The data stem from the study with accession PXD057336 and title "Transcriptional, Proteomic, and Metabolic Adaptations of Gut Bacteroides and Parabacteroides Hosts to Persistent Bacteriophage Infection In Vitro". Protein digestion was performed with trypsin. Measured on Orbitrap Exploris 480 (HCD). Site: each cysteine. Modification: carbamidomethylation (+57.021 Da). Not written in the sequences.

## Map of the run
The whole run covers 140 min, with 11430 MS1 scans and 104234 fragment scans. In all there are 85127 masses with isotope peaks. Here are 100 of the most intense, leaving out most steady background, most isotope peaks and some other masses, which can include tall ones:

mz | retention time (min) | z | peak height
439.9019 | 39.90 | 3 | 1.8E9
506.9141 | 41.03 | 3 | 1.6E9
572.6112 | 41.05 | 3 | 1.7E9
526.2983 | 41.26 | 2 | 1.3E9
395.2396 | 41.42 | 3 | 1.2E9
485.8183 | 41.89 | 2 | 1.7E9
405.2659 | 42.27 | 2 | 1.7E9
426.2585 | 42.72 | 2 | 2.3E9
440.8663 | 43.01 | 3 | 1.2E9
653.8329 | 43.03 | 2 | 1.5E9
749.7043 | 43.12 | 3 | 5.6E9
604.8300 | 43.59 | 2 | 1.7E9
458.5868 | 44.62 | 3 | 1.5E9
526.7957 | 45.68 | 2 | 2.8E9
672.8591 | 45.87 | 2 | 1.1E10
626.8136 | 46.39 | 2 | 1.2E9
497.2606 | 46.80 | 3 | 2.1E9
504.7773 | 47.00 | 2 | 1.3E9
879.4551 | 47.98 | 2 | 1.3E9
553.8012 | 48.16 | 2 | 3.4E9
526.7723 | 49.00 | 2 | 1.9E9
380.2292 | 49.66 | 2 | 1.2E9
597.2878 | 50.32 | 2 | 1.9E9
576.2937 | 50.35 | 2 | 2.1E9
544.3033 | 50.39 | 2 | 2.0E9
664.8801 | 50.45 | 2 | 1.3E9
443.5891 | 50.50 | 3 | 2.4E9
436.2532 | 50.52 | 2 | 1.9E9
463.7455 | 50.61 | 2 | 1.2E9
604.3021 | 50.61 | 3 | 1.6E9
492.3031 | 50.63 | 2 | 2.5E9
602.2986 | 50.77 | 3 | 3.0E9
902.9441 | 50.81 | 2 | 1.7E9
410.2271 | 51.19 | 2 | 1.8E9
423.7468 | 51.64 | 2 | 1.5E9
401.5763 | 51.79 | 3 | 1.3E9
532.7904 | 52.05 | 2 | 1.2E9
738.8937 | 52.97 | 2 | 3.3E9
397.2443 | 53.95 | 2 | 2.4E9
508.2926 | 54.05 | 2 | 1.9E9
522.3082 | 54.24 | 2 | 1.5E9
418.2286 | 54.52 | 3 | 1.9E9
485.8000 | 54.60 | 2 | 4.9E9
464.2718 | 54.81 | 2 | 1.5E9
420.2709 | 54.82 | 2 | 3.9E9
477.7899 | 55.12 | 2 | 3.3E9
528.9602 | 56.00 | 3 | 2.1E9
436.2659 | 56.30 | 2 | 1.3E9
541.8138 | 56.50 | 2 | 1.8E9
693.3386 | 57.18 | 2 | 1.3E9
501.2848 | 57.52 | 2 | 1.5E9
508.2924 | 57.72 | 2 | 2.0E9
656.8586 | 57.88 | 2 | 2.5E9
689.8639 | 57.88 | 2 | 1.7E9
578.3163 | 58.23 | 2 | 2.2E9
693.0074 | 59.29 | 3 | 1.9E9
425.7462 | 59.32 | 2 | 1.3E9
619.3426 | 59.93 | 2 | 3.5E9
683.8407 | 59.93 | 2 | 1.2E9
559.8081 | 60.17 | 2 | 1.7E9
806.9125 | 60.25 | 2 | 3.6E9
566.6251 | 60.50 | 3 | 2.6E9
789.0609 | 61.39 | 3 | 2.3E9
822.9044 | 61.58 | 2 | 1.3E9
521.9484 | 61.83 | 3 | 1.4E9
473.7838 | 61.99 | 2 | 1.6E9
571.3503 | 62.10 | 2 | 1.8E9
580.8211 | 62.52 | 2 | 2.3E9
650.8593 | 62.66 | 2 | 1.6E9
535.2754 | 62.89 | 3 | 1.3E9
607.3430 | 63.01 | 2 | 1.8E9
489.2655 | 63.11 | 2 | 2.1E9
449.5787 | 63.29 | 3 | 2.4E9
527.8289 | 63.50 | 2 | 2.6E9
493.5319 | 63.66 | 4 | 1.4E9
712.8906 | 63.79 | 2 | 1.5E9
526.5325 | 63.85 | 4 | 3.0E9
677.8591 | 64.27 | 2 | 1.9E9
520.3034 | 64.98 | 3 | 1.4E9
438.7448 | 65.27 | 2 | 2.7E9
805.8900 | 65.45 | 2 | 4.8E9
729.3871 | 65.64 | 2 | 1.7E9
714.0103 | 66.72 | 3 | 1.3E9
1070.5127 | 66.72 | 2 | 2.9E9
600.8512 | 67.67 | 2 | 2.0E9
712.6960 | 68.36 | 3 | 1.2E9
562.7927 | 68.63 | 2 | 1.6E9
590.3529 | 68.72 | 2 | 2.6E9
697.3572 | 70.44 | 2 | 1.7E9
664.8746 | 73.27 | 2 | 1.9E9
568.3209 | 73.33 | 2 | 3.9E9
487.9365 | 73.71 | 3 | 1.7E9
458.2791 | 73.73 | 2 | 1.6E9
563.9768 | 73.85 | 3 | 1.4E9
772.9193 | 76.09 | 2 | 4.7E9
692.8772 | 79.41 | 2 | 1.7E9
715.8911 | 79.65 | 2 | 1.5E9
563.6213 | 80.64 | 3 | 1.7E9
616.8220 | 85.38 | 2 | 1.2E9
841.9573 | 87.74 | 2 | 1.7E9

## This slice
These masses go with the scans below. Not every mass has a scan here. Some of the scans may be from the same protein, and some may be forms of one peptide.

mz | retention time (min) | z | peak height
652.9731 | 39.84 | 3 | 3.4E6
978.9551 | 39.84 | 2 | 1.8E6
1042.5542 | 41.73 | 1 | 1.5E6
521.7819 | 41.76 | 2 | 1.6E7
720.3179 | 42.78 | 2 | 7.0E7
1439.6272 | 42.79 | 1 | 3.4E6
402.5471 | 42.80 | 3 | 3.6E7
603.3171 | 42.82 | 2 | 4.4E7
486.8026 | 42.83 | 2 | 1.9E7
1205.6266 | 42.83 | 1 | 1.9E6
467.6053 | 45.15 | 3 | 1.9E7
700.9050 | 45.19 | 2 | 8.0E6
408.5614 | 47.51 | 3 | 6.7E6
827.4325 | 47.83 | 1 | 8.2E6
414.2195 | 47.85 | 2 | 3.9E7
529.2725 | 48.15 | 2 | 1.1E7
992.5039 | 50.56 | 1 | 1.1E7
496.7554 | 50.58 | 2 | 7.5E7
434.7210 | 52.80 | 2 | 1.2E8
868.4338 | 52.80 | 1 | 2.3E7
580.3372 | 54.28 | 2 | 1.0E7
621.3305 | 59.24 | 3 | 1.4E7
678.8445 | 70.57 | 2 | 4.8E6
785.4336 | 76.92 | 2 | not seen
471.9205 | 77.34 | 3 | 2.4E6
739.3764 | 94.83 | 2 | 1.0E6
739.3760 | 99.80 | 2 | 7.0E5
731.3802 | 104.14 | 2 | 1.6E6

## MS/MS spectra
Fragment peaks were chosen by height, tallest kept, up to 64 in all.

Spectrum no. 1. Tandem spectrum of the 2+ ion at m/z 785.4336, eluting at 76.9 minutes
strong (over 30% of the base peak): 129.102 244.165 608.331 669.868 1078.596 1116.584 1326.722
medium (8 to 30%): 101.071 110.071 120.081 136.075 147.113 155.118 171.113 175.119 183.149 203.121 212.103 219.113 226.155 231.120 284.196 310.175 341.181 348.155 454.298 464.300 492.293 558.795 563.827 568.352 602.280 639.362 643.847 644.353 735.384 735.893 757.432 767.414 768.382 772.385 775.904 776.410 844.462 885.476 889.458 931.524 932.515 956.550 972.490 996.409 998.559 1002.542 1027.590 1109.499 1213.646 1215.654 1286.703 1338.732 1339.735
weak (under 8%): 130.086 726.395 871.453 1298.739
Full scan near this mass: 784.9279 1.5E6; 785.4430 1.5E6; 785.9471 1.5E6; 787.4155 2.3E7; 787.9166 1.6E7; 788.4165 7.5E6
What it could be:
- VMPDKLLGIYEYK isolated at M+1 [high]
Peak assignments: 147.113 y1 +K, 310.175 y2 +Y, 602.280 y4 +YE, 772.385 y6 +GI, 885.476 y7 +L, 998.559 y8 +L, 563.827 y9++ +K, 1338.732 y11 +PD, 669.868 y11++, 735.384 y12++ +M, 231.120 b2 +VM, 129.102 y1-H2O, 130.086 y1-NH3, 726.395 y12-H2O++, 203.121 a2, 776.410 prec-NH3++, 284.196 internal-LLG, 341.181 internal-PDK, 136.075 imm. Y, 735.893 y12++ isotope, 1339.735 y11 isotope

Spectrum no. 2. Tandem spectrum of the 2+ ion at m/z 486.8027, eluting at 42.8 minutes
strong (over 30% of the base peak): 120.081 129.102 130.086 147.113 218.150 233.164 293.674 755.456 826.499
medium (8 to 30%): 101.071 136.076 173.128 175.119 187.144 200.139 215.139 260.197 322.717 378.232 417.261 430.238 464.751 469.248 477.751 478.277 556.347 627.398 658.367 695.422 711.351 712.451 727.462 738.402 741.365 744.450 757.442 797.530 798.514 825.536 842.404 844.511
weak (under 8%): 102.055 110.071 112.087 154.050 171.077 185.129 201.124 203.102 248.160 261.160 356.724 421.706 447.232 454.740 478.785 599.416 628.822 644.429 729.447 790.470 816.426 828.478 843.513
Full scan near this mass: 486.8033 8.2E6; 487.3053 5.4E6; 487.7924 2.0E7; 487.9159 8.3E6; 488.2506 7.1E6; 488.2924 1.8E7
What it could be:
- FIRPLQAK [very high]
Peak assignments: 147.113 y1 +K, 218.150 y2 +A, 556.347 y5 +PLQ, 712.451 y6 +R, 356.724 y6++, 825.536 y7 +I, 261.160 b2 +FI, 417.261 b3 +R, 627.398 b5 +PL, 755.456 b6 +Q, 378.232 b6++, 826.499 b7 +A, 129.102 y1-H2O, 130.086 y1-NH3, 200.139 y2-H2O, 201.124 y2-NH3, 695.422 y6-NH3, 233.164 a2, 727.462 a6, 101.071 imm. Q, 112.087 imm. R-NH3, 120.081 imm. F

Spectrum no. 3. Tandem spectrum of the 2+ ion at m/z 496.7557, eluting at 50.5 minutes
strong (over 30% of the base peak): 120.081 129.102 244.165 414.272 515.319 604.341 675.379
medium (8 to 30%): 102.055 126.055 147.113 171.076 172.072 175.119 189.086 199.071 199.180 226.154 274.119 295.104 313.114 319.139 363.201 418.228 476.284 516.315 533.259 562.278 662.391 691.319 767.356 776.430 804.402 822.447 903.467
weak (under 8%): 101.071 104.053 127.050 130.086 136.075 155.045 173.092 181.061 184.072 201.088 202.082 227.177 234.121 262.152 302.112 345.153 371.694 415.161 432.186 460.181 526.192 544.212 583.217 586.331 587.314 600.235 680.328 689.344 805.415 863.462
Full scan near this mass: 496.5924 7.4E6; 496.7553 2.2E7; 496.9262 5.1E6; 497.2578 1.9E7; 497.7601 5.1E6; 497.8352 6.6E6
What it could be:
- ESNFTGLPK [very high]
Peak assignments: 147.113 y1 +K, 244.165 y2 +P, 414.272 y4 +GL, 515.319 y5 +T, 662.391 y6 +F, 776.430 y7 +N, 863.462 y8 +S, 129.102 y1-H2O, 130.086 y1-NH3, 226.154 y2-H2O, 199.071 b2-H2O, 313.114 b3-H2O, 460.181 b4-H2O, 102.055 a1, 189.086 a2, 184.072 internal-SN-H2O, 202.082 internal-SN, 120.081 imm. F
Likely interfering peptide: NNEVKVIECNLR, 3+, precursor 496.59. Ions: 175.119 y1, 562.278 y4, 691.319 y5, 804.402 y6, 903.467 y7

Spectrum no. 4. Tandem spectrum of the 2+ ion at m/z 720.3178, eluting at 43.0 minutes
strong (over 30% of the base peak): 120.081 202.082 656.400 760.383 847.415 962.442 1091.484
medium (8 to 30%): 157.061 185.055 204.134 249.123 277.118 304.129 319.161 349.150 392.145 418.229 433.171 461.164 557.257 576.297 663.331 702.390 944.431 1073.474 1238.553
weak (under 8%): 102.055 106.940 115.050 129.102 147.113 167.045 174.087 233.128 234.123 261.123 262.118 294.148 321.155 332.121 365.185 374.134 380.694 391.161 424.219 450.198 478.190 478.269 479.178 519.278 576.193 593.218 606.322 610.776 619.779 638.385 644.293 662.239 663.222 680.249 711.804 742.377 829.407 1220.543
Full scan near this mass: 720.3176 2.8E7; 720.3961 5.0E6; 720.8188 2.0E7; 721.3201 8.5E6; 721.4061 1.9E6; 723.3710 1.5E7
What it could be:
- SNFEDSPSGTVDGK [very high]
Peak assignments: 147.113 y1 +K, 204.134 y2 +G, 319.161 y3 +D, 418.229 y4 +V, 519.278 y5 +T, 576.297 y6 +G, 663.331 y7 +S, 760.383 y8 +P, 380.694 y8++, 847.415 y9 +S, 962.442 y10 +D, 1091.484 y11 +E, 1238.553 y12 +F, 619.779 y12++, 202.082 b2 +SN, 349.150 b3 +F, 478.190 b4 +E, 593.218 b5 +D, 680.249 b6 +S, 129.102 y1-H2O, 742.377 y8-H2O, 829.407 y9-H2O, 944.431 y10-H2O, 1073.474 y11-H2O, 1220.543 y12-H2O, 610.776 y12-H2O++, 185.055 b2-NH3, 332.121 b3-NH3, 461.164 b4-NH3, 576.193 b5-NH3, 662.239 b6-H2O, 663.222 b6-NH3, 174.087 a2, 321.155 a3, 450.198 a4, 711.804 prec-NH3++, 234.123 internal-NF-CO, 249.123 internal-FE-CO, 262.118 internal-NF, 277.118 internal-FE, 374.134 internal-FED-H2O, 391.161 internal-NFE, 392.145 internal-FED, 479.178 internal-FEDS, 557.257 internal-PSGTVD, 102.055 imm. E, 120.081 imm. F

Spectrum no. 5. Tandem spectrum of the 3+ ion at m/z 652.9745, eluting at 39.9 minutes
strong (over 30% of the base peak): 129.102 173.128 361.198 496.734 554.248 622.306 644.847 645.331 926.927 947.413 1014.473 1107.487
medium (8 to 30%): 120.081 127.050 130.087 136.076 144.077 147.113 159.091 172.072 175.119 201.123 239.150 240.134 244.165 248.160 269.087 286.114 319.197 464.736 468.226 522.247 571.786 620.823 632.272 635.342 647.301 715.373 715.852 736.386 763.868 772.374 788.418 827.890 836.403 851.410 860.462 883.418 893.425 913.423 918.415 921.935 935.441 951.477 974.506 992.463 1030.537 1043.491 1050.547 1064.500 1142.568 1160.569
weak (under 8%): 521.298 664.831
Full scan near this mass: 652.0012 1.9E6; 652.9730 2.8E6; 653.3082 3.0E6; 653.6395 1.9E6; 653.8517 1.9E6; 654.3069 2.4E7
What it could be:
- NGNQNTWKYDTNTTATK [very high]
Peak assignments: 147.113 y1 +K, 248.160 y2 +T, 319.197 y3 +A, 521.298 y5 +TT, 635.342 y6 +N, 736.386 y7 +T, 851.410 y8 +D, 1014.473 y9 +Y, 1142.568 y10 +K, 571.786 y10++, 664.831 y11++ +W, 772.374 y13++ +NT, 836.403 y14++ +Q, 893.425 y15++ +N, 921.935 y16++ +G, 172.072 b2 +NG, 286.114 b3 +N, 129.102 y1-H2O, 130.087 y1-NH3, 827.890 y14-NH3++, 913.423 y16-NH3++, 269.087 b3-NH3, 144.077 a2, 647.301 prec-NH3+++, 136.076 imm. Y, 159.091 imm. W

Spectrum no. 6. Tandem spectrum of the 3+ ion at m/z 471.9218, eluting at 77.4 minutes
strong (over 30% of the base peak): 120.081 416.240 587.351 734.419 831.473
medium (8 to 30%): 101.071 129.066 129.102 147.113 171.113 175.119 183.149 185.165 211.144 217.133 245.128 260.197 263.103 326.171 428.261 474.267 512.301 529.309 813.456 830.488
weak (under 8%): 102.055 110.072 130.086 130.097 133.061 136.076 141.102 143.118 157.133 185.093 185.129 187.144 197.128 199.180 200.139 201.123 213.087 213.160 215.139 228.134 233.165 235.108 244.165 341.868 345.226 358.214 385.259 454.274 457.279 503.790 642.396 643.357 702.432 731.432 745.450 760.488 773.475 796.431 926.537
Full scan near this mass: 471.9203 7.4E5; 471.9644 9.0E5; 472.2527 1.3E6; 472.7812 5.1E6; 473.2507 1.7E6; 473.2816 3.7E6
What it could be: unknown

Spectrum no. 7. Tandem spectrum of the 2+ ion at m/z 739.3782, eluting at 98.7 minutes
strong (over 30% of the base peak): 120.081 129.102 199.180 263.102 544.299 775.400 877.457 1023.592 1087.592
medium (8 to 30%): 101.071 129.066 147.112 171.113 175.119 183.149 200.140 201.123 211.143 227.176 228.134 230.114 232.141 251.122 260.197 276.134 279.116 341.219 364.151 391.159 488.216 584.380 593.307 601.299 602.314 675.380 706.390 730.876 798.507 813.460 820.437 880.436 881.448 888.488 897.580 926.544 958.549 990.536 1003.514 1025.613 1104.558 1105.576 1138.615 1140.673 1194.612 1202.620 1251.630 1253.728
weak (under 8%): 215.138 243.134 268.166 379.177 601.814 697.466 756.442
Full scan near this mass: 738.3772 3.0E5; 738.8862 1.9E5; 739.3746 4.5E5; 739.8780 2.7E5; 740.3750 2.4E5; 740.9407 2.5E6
What it could be:
- GAFDPLGNLTLM(+15.99)GR [very high]
Peak assignments: 175.119 y1 +R, 232.141 y2 +G, 379.177 y3 +M(+15.99), 593.307 y5 +TL, 706.390 y6 +L, 820.437 y7 +N, 877.457 y8 +G, 990.536 y9 +L, 1087.592 y10 +P, 544.299 y10++, 1202.620 y11 +D, 601.814 y11++, 129.066 b2 +GA, 276.134 b3 +F, 391.159 b4 +D, 488.216 b5 +P, 601.299 b6 +L, 756.442 y7-CH4SO, 813.460 y8-CH4SO, 926.544 y9-CH4SO, 1023.592 y10-CH4SO, 1138.615 y11-CH4SO, 101.071 a2, 171.113 internal-LG, 183.149 internal-PL-CO, 200.140 internal-NL-CO, 211.143 internal-PL, 215.138 internal-LT, 228.134 internal-NL, 263.102 internal-FD, 268.166 internal-PLG, 120.081 imm. F, 602.314 y11++ isotope

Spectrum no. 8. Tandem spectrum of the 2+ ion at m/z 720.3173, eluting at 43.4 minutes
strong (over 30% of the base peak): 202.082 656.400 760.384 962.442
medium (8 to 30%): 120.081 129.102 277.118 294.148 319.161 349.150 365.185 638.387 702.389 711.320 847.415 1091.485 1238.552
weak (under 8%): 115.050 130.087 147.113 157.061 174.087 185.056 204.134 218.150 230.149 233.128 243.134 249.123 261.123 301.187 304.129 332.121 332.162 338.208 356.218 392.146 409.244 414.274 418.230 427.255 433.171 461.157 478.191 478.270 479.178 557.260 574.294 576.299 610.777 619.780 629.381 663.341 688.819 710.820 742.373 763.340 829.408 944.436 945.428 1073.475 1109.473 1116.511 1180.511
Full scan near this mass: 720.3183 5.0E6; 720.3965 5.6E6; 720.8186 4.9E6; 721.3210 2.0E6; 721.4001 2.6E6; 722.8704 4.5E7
Same precursor as scan 4 and at about the same time. Shared peaks include scan 4's y4, y6, y8, y9, y10, y11, y12 and y12++.
What it could be:
- SNFEDSPSGTVDGK [very high]
Peak assignments: 147.113 y1 +K, 204.134 y2 +G, 319.161 y3 +D, 418.230 y4 +V, 576.299 y6 +GT, 760.384 y8 +PS, 847.415 y9 +S, 962.442 y10 +D, 1091.485 y11 +E, 1238.552 y12 +F, 619.780 y12++, 202.082 b2 +SN, 349.150 b3 +F, 478.191 b4 +E, 129.102 y1-H2O, 130.087 y1-NH3, 742.373 y8-H2O, 829.408 y9-H2O, 944.436 y10-H2O, 1073.475 y11-H2O, 610.777 y12-H2O++, 185.056 b2-NH3, 332.121 b3-NH3, 174.087 a2, 249.123 internal-FE-CO, 277.118 internal-FE, 392.146 internal-FED, 479.178 internal-FEDS, 557.260 internal-PSGTVD, 120.081 imm. F

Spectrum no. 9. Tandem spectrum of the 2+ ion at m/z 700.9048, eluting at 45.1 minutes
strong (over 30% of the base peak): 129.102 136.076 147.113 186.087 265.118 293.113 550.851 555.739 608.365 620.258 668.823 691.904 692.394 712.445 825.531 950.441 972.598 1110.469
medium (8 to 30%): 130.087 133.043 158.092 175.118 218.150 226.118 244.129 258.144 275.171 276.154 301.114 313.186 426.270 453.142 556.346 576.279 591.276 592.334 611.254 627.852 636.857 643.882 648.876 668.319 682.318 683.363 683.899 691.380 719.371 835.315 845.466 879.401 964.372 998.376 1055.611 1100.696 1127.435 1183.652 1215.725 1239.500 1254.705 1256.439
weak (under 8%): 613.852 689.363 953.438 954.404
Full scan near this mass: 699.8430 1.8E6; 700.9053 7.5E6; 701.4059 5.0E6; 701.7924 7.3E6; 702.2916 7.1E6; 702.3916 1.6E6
Compared with scan 2, the neutral mass is about 428.20 Da heavier. Shared peaks include that scan's y1, y2, y5, y6 and y7. Shifted by that mass, divided by the ion's charge: that scan's b2 to 689.363 (b6 here), b3 to 845.466 (b7 here), b5 to 1055.611 (b9 here), b6 to 1183.652 (b10 here), b6++ to 592.334 (b10++ here).
What it could be:
- NADKFIRPLQAK [very high]
Peak assignments: 147.113 y1 +K, 218.150 y2 +A, 556.346 y5 +PLQ, 712.445 y6 +R, 825.531 y7 +I, 972.598 y8 +F, 1100.696 y9 +K, 550.851 y9++, 1215.725 y10 +D, 608.365 y10++, 643.882 y11++ +A, 186.087 b2 +NA, 301.114 b3 +D, 576.279 b5 +KF, 689.363 b6 +I, 845.466 b7 +R, 1055.611 b9 +PL, 1183.652 b10 +Q, 592.334 b10++, 1254.705 b11 +A, 627.852 b11++, 129.102 y1-H2O, 130.087 y1-NH3, 158.092 a2, 691.904 prec-H2O++, 692.394 prec-NH3++, 244.129 internal-DK, 313.186 internal-LQA

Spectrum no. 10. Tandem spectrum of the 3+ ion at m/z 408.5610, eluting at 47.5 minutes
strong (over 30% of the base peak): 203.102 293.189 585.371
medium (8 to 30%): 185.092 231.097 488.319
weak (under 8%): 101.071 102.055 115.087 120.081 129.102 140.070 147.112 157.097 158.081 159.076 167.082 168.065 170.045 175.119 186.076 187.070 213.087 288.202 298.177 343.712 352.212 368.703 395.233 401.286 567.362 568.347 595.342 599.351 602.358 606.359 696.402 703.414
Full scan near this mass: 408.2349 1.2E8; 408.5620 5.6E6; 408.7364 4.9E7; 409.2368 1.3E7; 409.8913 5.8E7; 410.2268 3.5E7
What it could be:
- AAEKDITVTFK isolated at M+1 [low]
Peak assignments: 147.112 y1 +K, 395.233 y3 +TF, 595.342 y5 +TV, 298.177 y5++, 129.102 y1-H2O, 115.087 a2, 102.055 imm. E, 120.081 imm. F

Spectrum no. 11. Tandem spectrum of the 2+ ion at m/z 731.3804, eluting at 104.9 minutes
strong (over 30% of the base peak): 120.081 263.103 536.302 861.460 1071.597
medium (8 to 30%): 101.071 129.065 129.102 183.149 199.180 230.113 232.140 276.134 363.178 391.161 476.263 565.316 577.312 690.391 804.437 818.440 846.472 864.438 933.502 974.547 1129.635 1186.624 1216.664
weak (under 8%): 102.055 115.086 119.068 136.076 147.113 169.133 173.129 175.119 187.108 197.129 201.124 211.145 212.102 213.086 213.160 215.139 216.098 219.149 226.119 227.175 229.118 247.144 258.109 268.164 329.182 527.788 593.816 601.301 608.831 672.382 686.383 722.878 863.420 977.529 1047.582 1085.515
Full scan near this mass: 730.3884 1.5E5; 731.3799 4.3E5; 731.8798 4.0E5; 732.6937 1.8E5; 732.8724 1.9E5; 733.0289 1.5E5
Relative to scan 7, this peptide measures about 16.00 Da lighter. Recurring here: that scan's b2, b3, b4, b6, y1 and y2. Shifted by that mass: that scan's y3 to 363.178, y5 to 577.312, y6 to 690.391, y7 to 804.437, y8 to 861.460.
What it could be:
- GAFDPLGNLTLMGR [very high]
Peak assignments: 175.119 y1 +R, 232.140 y2 +G, 363.178 y3 +M, 476.263 y4 +L, 577.312 y5 +T, 690.391 y6 +L, 804.437 y7 +N, 861.460 y8 +G, 974.547 y9 +L, 1071.597 y10 +P, 536.302 y10++, 1186.624 y11 +D, 593.816 y11++, 129.065 b2 +GA, 276.134 b3 +F, 391.161 b4 +D, 601.301 b6 +PL, 672.382 y6-H2O, 527.788 y10-NH3++, 101.071 a2, 183.149 internal-PL-CO, 197.129 internal-LT-H2O, 211.145 internal-PL, 213.086 internal-DP, 215.139 internal-LT, 263.103 internal-FD, 268.164 internal-PLG, 329.182 internal-NLT, 120.081 imm. F

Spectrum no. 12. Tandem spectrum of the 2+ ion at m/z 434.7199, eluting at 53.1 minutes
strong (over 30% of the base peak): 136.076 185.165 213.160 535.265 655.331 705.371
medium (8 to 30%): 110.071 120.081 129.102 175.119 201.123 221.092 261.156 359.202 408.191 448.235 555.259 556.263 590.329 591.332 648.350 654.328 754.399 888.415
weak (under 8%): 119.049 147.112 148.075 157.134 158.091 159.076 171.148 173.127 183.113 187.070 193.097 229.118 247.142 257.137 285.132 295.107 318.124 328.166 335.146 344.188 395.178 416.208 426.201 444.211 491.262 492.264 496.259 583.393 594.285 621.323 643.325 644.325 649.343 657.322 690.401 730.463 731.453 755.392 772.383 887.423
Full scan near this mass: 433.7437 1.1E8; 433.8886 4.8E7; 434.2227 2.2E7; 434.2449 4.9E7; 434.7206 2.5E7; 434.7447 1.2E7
What it could be:
- YGISLCR [very high]
Peak assignments: 175.119 y1 +R, 335.146 y2 +C, 448.235 y3 +L, 535.265 y4 +S, 648.350 y5 +I, 705.371 y6 +G, 221.092 b2 +YG, 158.091 y1-NH3, 318.124 y2-NH3, 193.097 a2, 136.076 imm. Y

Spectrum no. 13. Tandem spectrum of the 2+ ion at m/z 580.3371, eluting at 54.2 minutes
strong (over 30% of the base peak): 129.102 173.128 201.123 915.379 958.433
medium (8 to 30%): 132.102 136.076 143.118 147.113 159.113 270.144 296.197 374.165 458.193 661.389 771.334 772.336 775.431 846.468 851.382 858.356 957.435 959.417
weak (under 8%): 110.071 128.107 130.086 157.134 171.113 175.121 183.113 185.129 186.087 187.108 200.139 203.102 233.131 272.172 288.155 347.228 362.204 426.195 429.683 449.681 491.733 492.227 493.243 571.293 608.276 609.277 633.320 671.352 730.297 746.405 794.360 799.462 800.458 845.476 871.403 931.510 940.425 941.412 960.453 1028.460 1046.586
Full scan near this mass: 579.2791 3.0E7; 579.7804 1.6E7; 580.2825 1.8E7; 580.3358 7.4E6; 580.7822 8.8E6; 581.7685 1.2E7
What it could be:
- LSLANGGTVTVK [very high]
Peak assignments: 147.113 y1 +K, 347.228 y3 +TV, 661.389 y7, 775.431 y8 +N, 846.468 y9 +A, 1046.586 y11 +SL, 201.123 b2 +LS, 129.102 y1-H2O, 130.086 y1-NH3, 183.113 b2-H2O, 296.197 b3-H2O, 173.128 a2
Likely interfering peptide: VAHAM(+15.99)M(+15.99)GQGII, 2+, precursor 580.28. Ions: 132.102 y1, 171.113 b2, 730.297 b7, 858.356 b8, 915.379 b9, 1028.460 b10

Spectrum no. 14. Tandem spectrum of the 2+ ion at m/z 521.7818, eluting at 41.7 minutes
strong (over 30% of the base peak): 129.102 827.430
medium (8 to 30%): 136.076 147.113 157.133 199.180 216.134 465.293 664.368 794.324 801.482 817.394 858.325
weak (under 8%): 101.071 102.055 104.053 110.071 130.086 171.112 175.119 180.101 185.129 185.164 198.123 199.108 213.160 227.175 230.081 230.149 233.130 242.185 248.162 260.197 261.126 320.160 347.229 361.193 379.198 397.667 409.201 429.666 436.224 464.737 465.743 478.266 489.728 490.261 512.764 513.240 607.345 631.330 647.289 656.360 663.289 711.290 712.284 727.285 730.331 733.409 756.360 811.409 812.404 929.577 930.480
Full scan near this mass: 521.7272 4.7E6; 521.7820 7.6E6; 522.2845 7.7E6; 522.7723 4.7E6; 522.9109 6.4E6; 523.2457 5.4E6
What it could be:
- SKYGPYSLK [very high]
Peak assignments: 147.113 y1 +K, 260.197 y2 +L, 347.229 y3 +S, 607.345 y5 +PY, 664.368 y6 +G, 827.430 y7 +Y, 478.266 y8++ +K, 216.134 b2 +SK, 379.198 b3 +Y, 129.102 y1-H2O, 130.086 y1-NH3, 242.185 y2-H2O, 198.123 b2-H2O, 199.108 b2-NH3, 136.076 imm. Y

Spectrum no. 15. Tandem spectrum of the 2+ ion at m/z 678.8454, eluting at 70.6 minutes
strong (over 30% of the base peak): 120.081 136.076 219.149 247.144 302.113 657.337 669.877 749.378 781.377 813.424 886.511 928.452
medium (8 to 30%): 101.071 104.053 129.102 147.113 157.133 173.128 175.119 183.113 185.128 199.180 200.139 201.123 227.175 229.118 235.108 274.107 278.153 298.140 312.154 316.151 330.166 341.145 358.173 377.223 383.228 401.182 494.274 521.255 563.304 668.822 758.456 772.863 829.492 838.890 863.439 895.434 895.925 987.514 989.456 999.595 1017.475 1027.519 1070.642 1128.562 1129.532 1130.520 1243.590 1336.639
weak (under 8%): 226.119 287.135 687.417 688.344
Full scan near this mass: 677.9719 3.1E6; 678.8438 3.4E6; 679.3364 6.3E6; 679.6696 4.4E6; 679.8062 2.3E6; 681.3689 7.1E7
What it could be:
- LDTVDGVYGYVR [very high]
Peak assignments: 175.119 y1 +R, 494.274 y4 +GYV, 657.337 y5 +Y, 813.424 y7 +GV, 928.452 y8 +D, 1027.519 y9 +V, 1128.562 y10 +T, 1243.590 y11 +D, 229.118 b2 +LD, 330.166 b3 +T, 312.154 b3-H2O, 201.123 a2, 298.140 internal-DTV-H2O, 316.151 internal-DTV, 136.076 imm. Y
Likely interfering peptide: QGTAIGAAINLATR, 2+, precursor 678.88. Ions: 287.135 b3, 358.173 b4, 687.417 y6, 758.456 y7, 829.492 y8, 886.511 y9, 999.595 y10

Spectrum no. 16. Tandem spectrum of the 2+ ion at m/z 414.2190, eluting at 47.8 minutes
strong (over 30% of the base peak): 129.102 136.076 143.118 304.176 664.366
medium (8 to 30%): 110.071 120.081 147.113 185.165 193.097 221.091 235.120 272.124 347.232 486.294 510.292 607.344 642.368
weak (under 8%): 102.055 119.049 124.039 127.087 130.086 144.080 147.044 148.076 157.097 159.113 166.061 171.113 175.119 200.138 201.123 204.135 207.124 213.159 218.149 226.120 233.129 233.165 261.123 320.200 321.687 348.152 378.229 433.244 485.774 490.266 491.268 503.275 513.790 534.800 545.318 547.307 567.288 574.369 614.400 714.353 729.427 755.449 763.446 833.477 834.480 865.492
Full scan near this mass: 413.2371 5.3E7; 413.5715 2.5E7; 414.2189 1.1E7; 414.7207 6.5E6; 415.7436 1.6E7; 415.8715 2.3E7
Compared with scan 14, the neutral mass is about 215.13 Da lighter. Shared peaks include that scan's y1, y3, y5 and y6.
What it could be:
- YGPYSLK [very high]
Peak assignments: 147.113 y1 +K, 347.232 y3 +SL, 510.292 y4 +Y, 607.344 y5 +P, 304.176 y5++, 664.366 y6 +G, 221.091 b2 +YG, 129.102 y1-H2O, 130.086 y1-NH3, 193.097 a2, 348.152 internal-PYS, 136.076 imm. Y

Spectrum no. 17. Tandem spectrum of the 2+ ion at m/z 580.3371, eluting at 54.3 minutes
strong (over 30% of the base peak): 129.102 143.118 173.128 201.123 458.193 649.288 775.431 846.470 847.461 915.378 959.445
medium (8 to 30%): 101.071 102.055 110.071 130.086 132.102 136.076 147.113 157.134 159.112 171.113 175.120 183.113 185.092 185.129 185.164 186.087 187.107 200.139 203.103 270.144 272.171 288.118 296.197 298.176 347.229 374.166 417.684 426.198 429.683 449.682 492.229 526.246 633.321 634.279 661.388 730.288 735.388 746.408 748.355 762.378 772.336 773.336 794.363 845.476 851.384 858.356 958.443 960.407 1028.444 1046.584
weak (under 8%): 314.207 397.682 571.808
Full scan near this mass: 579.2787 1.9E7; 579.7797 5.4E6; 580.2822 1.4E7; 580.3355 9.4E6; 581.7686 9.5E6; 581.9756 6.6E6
The same precursor as scan 13 and at about the same time. Shared peaks include scan 13's b2, y1, y3, y7, y8, y9 and y11.
What it could be:
- LSLANGGTVTVK [very high]
Peak assignments: 147.113 y1 +K, 347.229 y3 +TV, 661.388 y7, 775.431 y8 +N, 846.470 y9 +A, 1046.584 y11 +SL, 201.123 b2 +LS, 314.207 b3 +L, 129.102 y1-H2O, 130.086 y1-NH3, 183.113 b2-H2O, 296.197 b3-H2O, 173.128 a2

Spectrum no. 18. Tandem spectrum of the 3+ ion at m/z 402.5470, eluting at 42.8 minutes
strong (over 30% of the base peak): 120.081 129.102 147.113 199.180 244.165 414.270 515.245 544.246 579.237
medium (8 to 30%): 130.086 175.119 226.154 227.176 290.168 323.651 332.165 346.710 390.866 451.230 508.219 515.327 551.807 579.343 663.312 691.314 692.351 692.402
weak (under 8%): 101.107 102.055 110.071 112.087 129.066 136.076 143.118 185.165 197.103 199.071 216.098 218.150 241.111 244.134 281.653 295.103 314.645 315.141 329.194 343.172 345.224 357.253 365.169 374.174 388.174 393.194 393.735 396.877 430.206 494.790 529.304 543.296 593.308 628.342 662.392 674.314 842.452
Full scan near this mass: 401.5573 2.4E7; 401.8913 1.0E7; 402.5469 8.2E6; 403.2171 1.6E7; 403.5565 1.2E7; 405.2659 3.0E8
Relative to scan 3, this peptide measures about 213.12 Da heavier. Shared peaks include that scan's y1, y2, y4 and y6.
What it could be:
- GRESNFTGLPK [very high]
Peak assignments: 147.113 y1 +K, 244.165 y2 +P, 357.253 y3 +L, 414.270 y4 +G, 662.392 y6 +FT, 343.172 b3 +GRE, 430.206 b4 +S, 544.246 b5 +N, 691.314 b6 +F, 129.102 y1-H2O, 130.086 y1-NH3, 226.154 y2-H2O, 197.103 b2-NH3, 388.174 b7-NH3++, 396.877 prec-NH3+++, 101.107 imm. K, 102.055 imm. E, 112.087 imm. R-NH3, 120.081 imm. F

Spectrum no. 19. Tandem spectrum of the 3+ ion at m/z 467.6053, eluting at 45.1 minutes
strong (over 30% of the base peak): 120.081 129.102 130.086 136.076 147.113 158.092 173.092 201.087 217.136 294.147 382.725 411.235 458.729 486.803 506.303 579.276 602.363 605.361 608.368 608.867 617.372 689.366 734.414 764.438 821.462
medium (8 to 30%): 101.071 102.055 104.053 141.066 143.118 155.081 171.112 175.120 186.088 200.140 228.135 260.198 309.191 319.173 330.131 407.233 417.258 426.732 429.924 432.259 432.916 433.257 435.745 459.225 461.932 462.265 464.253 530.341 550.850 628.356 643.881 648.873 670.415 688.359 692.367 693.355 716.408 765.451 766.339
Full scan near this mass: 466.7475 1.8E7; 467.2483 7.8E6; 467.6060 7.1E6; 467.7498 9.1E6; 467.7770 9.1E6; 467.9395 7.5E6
Same neutral mass as scan 9, in a different charge state and at about the same time. Shared peaks include scan 9's b2, b6, y1, y9++, y10++ and y11++.
What it could be:
- NADKFIRPLQAK [very high]
Peak assignments: 147.113 y1 +K, 486.803 y8++, 550.850 y9++ +K, 608.368 y10++ +D, 643.881 y11++ +A, 186.088 b2 +NA, 689.366 b6, 129.102 y1-H2O, 130.086 y1-NH3, 200.140 y2-H2O, 158.092 a2, 461.932 prec-NH3+++, 101.071 imm. Q, 120.081 imm. F, 462.265 prec-NH3+++ isotope, 608.867 y10++ isotope
Likely interfering peptide: AEEVVLM(+15.99)K, 2+, precursor 467.75. Ions: 201.087 b2, 294.147 y2, 330.131 b3, 407.233 y3, 506.303 y4, 734.414 y6

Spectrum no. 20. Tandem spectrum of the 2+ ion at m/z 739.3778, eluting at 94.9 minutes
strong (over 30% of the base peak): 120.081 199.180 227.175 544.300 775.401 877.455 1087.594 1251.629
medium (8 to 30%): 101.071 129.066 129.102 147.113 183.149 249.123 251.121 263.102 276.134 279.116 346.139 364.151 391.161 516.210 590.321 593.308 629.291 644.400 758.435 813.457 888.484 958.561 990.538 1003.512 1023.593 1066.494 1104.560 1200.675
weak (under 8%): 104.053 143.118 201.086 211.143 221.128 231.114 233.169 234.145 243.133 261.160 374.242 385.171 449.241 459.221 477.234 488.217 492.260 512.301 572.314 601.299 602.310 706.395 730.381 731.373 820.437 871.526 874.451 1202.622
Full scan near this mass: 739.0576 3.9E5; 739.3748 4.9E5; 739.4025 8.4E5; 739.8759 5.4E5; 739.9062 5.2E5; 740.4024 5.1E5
Same precursor as scan 7, but 4 min earlier. Recurring here: scan 7's y5, y6, y7, y8, y9, y10, y10++ and y11.
What it could be:
- GAFDPLGNLTLM(+15.99)GR [very high]
Peak assignments: 492.260 y4, 593.308 y5 +T, 706.395 y6 +L, 820.437 y7 +N, 877.455 y8 +G, 990.538 y9 +L, 1087.594 y10 +P, 544.300 y10++, 1202.622 y11 +D, 129.066 b2 +GA, 276.134 b3 +F, 391.161 b4 +D, 488.217 b5 +P, 601.299 b6 +L, 813.457 y8-CH4SO, 1023.593 y10-CH4SO, 512.301 y10-CH4SO++, 101.071 a2, 104.053 imm. M, 120.081 imm. F
Likely interfering peptide: ILFTDIPSAEMIK, 2+, precursor 739.40. Ions: 147.113 y1, 227.175 b2, 374.242 b3, 590.321 b5, 775.401 y7, 888.484 y8, 1003.512 y9, 1104.560 y10, 1251.629 y11

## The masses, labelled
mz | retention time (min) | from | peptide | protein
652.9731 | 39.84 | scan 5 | NGNQNTWKYDTNTTATK | DUF1735 domain-containing protein (A0A4Q5HCQ2)
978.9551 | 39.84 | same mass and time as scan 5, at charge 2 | NGNQNTWKYDTNTTATK | DUF1735 domain-containing protein (A0A4Q5HCQ2)
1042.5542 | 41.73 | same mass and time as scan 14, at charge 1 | SKYGPYSLK | DUF1735 domain-containing protein (A0A4Q5HCQ2)
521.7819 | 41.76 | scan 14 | SKYGPYSLK | DUF1735 domain-containing protein (A0A4Q5HCQ2)
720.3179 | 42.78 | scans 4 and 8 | SNFEDSPSGTVDGK | DUF1735 domain-containing protein (A0A4Q5HCQ2)
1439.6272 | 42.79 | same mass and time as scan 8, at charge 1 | SNFEDSPSGTVDGK | DUF1735 domain-containing protein (A0A4Q5HCQ2)
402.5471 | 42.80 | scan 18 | GRESNFTGLPK | DUF1735 domain-containing protein (A0A4Q5HCQ2)
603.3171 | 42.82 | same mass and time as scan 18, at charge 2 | GRESNFTGLPK | DUF1735 domain-containing protein (A0A4Q5HCQ2)
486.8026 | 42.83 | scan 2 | FIRPLQAK | DUF1735 domain-containing protein (A0A4Q5HCQ2)
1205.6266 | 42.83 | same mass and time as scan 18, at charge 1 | GRESNFTGLPK | DUF1735 domain-containing protein (A0A4Q5HCQ2)
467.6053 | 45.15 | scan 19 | NADKFIRPLQAK | DUF1735 domain-containing protein (A0A4Q5HCQ2)
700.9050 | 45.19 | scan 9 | NADKFIRPLQAK | DUF1735 domain-containing protein (A0A4Q5HCQ2)
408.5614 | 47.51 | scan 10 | AAEKDITVTFK isolated at M+1 (only a guess) | DUF1735 domain-containing protein (A0A4Q5HCQ2), if the peptide is right
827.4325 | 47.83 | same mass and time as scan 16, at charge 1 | YGPYSLK | DUF1735 domain-containing protein (A0A4Q5HCQ2)
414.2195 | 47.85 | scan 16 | YGPYSLK | DUF1735 domain-containing protein (A0A4Q5HCQ2)
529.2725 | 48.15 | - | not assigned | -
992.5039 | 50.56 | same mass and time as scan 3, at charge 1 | ESNFTGLPK | DUF1735 domain-containing protein (A0A4Q5HCQ2)
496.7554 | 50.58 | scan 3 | ESNFTGLPK | DUF1735 domain-containing protein (A0A4Q5HCQ2)
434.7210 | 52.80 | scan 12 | YGISLCR | DUF1735 domain-containing protein (A0A4Q5HCQ2)
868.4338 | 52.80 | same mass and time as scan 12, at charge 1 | YGISLCR | DUF1735 domain-containing protein (A0A4Q5HCQ2)
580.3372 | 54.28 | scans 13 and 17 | LSLANGGTVTVK | DUF1735 domain-containing protein (A0A4Q5HCQ2)
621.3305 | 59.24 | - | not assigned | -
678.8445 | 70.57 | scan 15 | LDTVDGVYGYVR | DUF1735 domain-containing protein (A0A4Q5HCQ2)
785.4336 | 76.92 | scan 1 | VMPDKLLGIYEYK isolated at M+1 | DUF1735 domain-containing protein (A0A4Q5HCQ2)
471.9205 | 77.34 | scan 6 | not assigned | -
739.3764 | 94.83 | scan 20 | GAFDPLGNLTLM(+15.99)GR | a variant or close relative of DUF1735 domain-containing protein (A0A4Q5HCQ2)
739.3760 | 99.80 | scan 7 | GAFDPLGNLTLM(+15.99)GR | a variant or close relative of DUF1735 domain-containing protein (A0A4Q5HCQ2)
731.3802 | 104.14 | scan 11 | GAFDPLGNLTLMGR | a variant or close relative of DUF1735 domain-containing protein (A0A4Q5HCQ2)

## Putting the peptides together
- Scans 1, 2, 3, 4, 5, 7, 8, 9, 11, 12, 13, 14, 15, 16, 17, 18, 19 and 20: 13 peptides of DUF1735 domain-containing protein (EAJ06_12520, A0A4Q5HCQ2, Bacteroides intestinalis) or of its close relatives. Scan 10 may belong here too.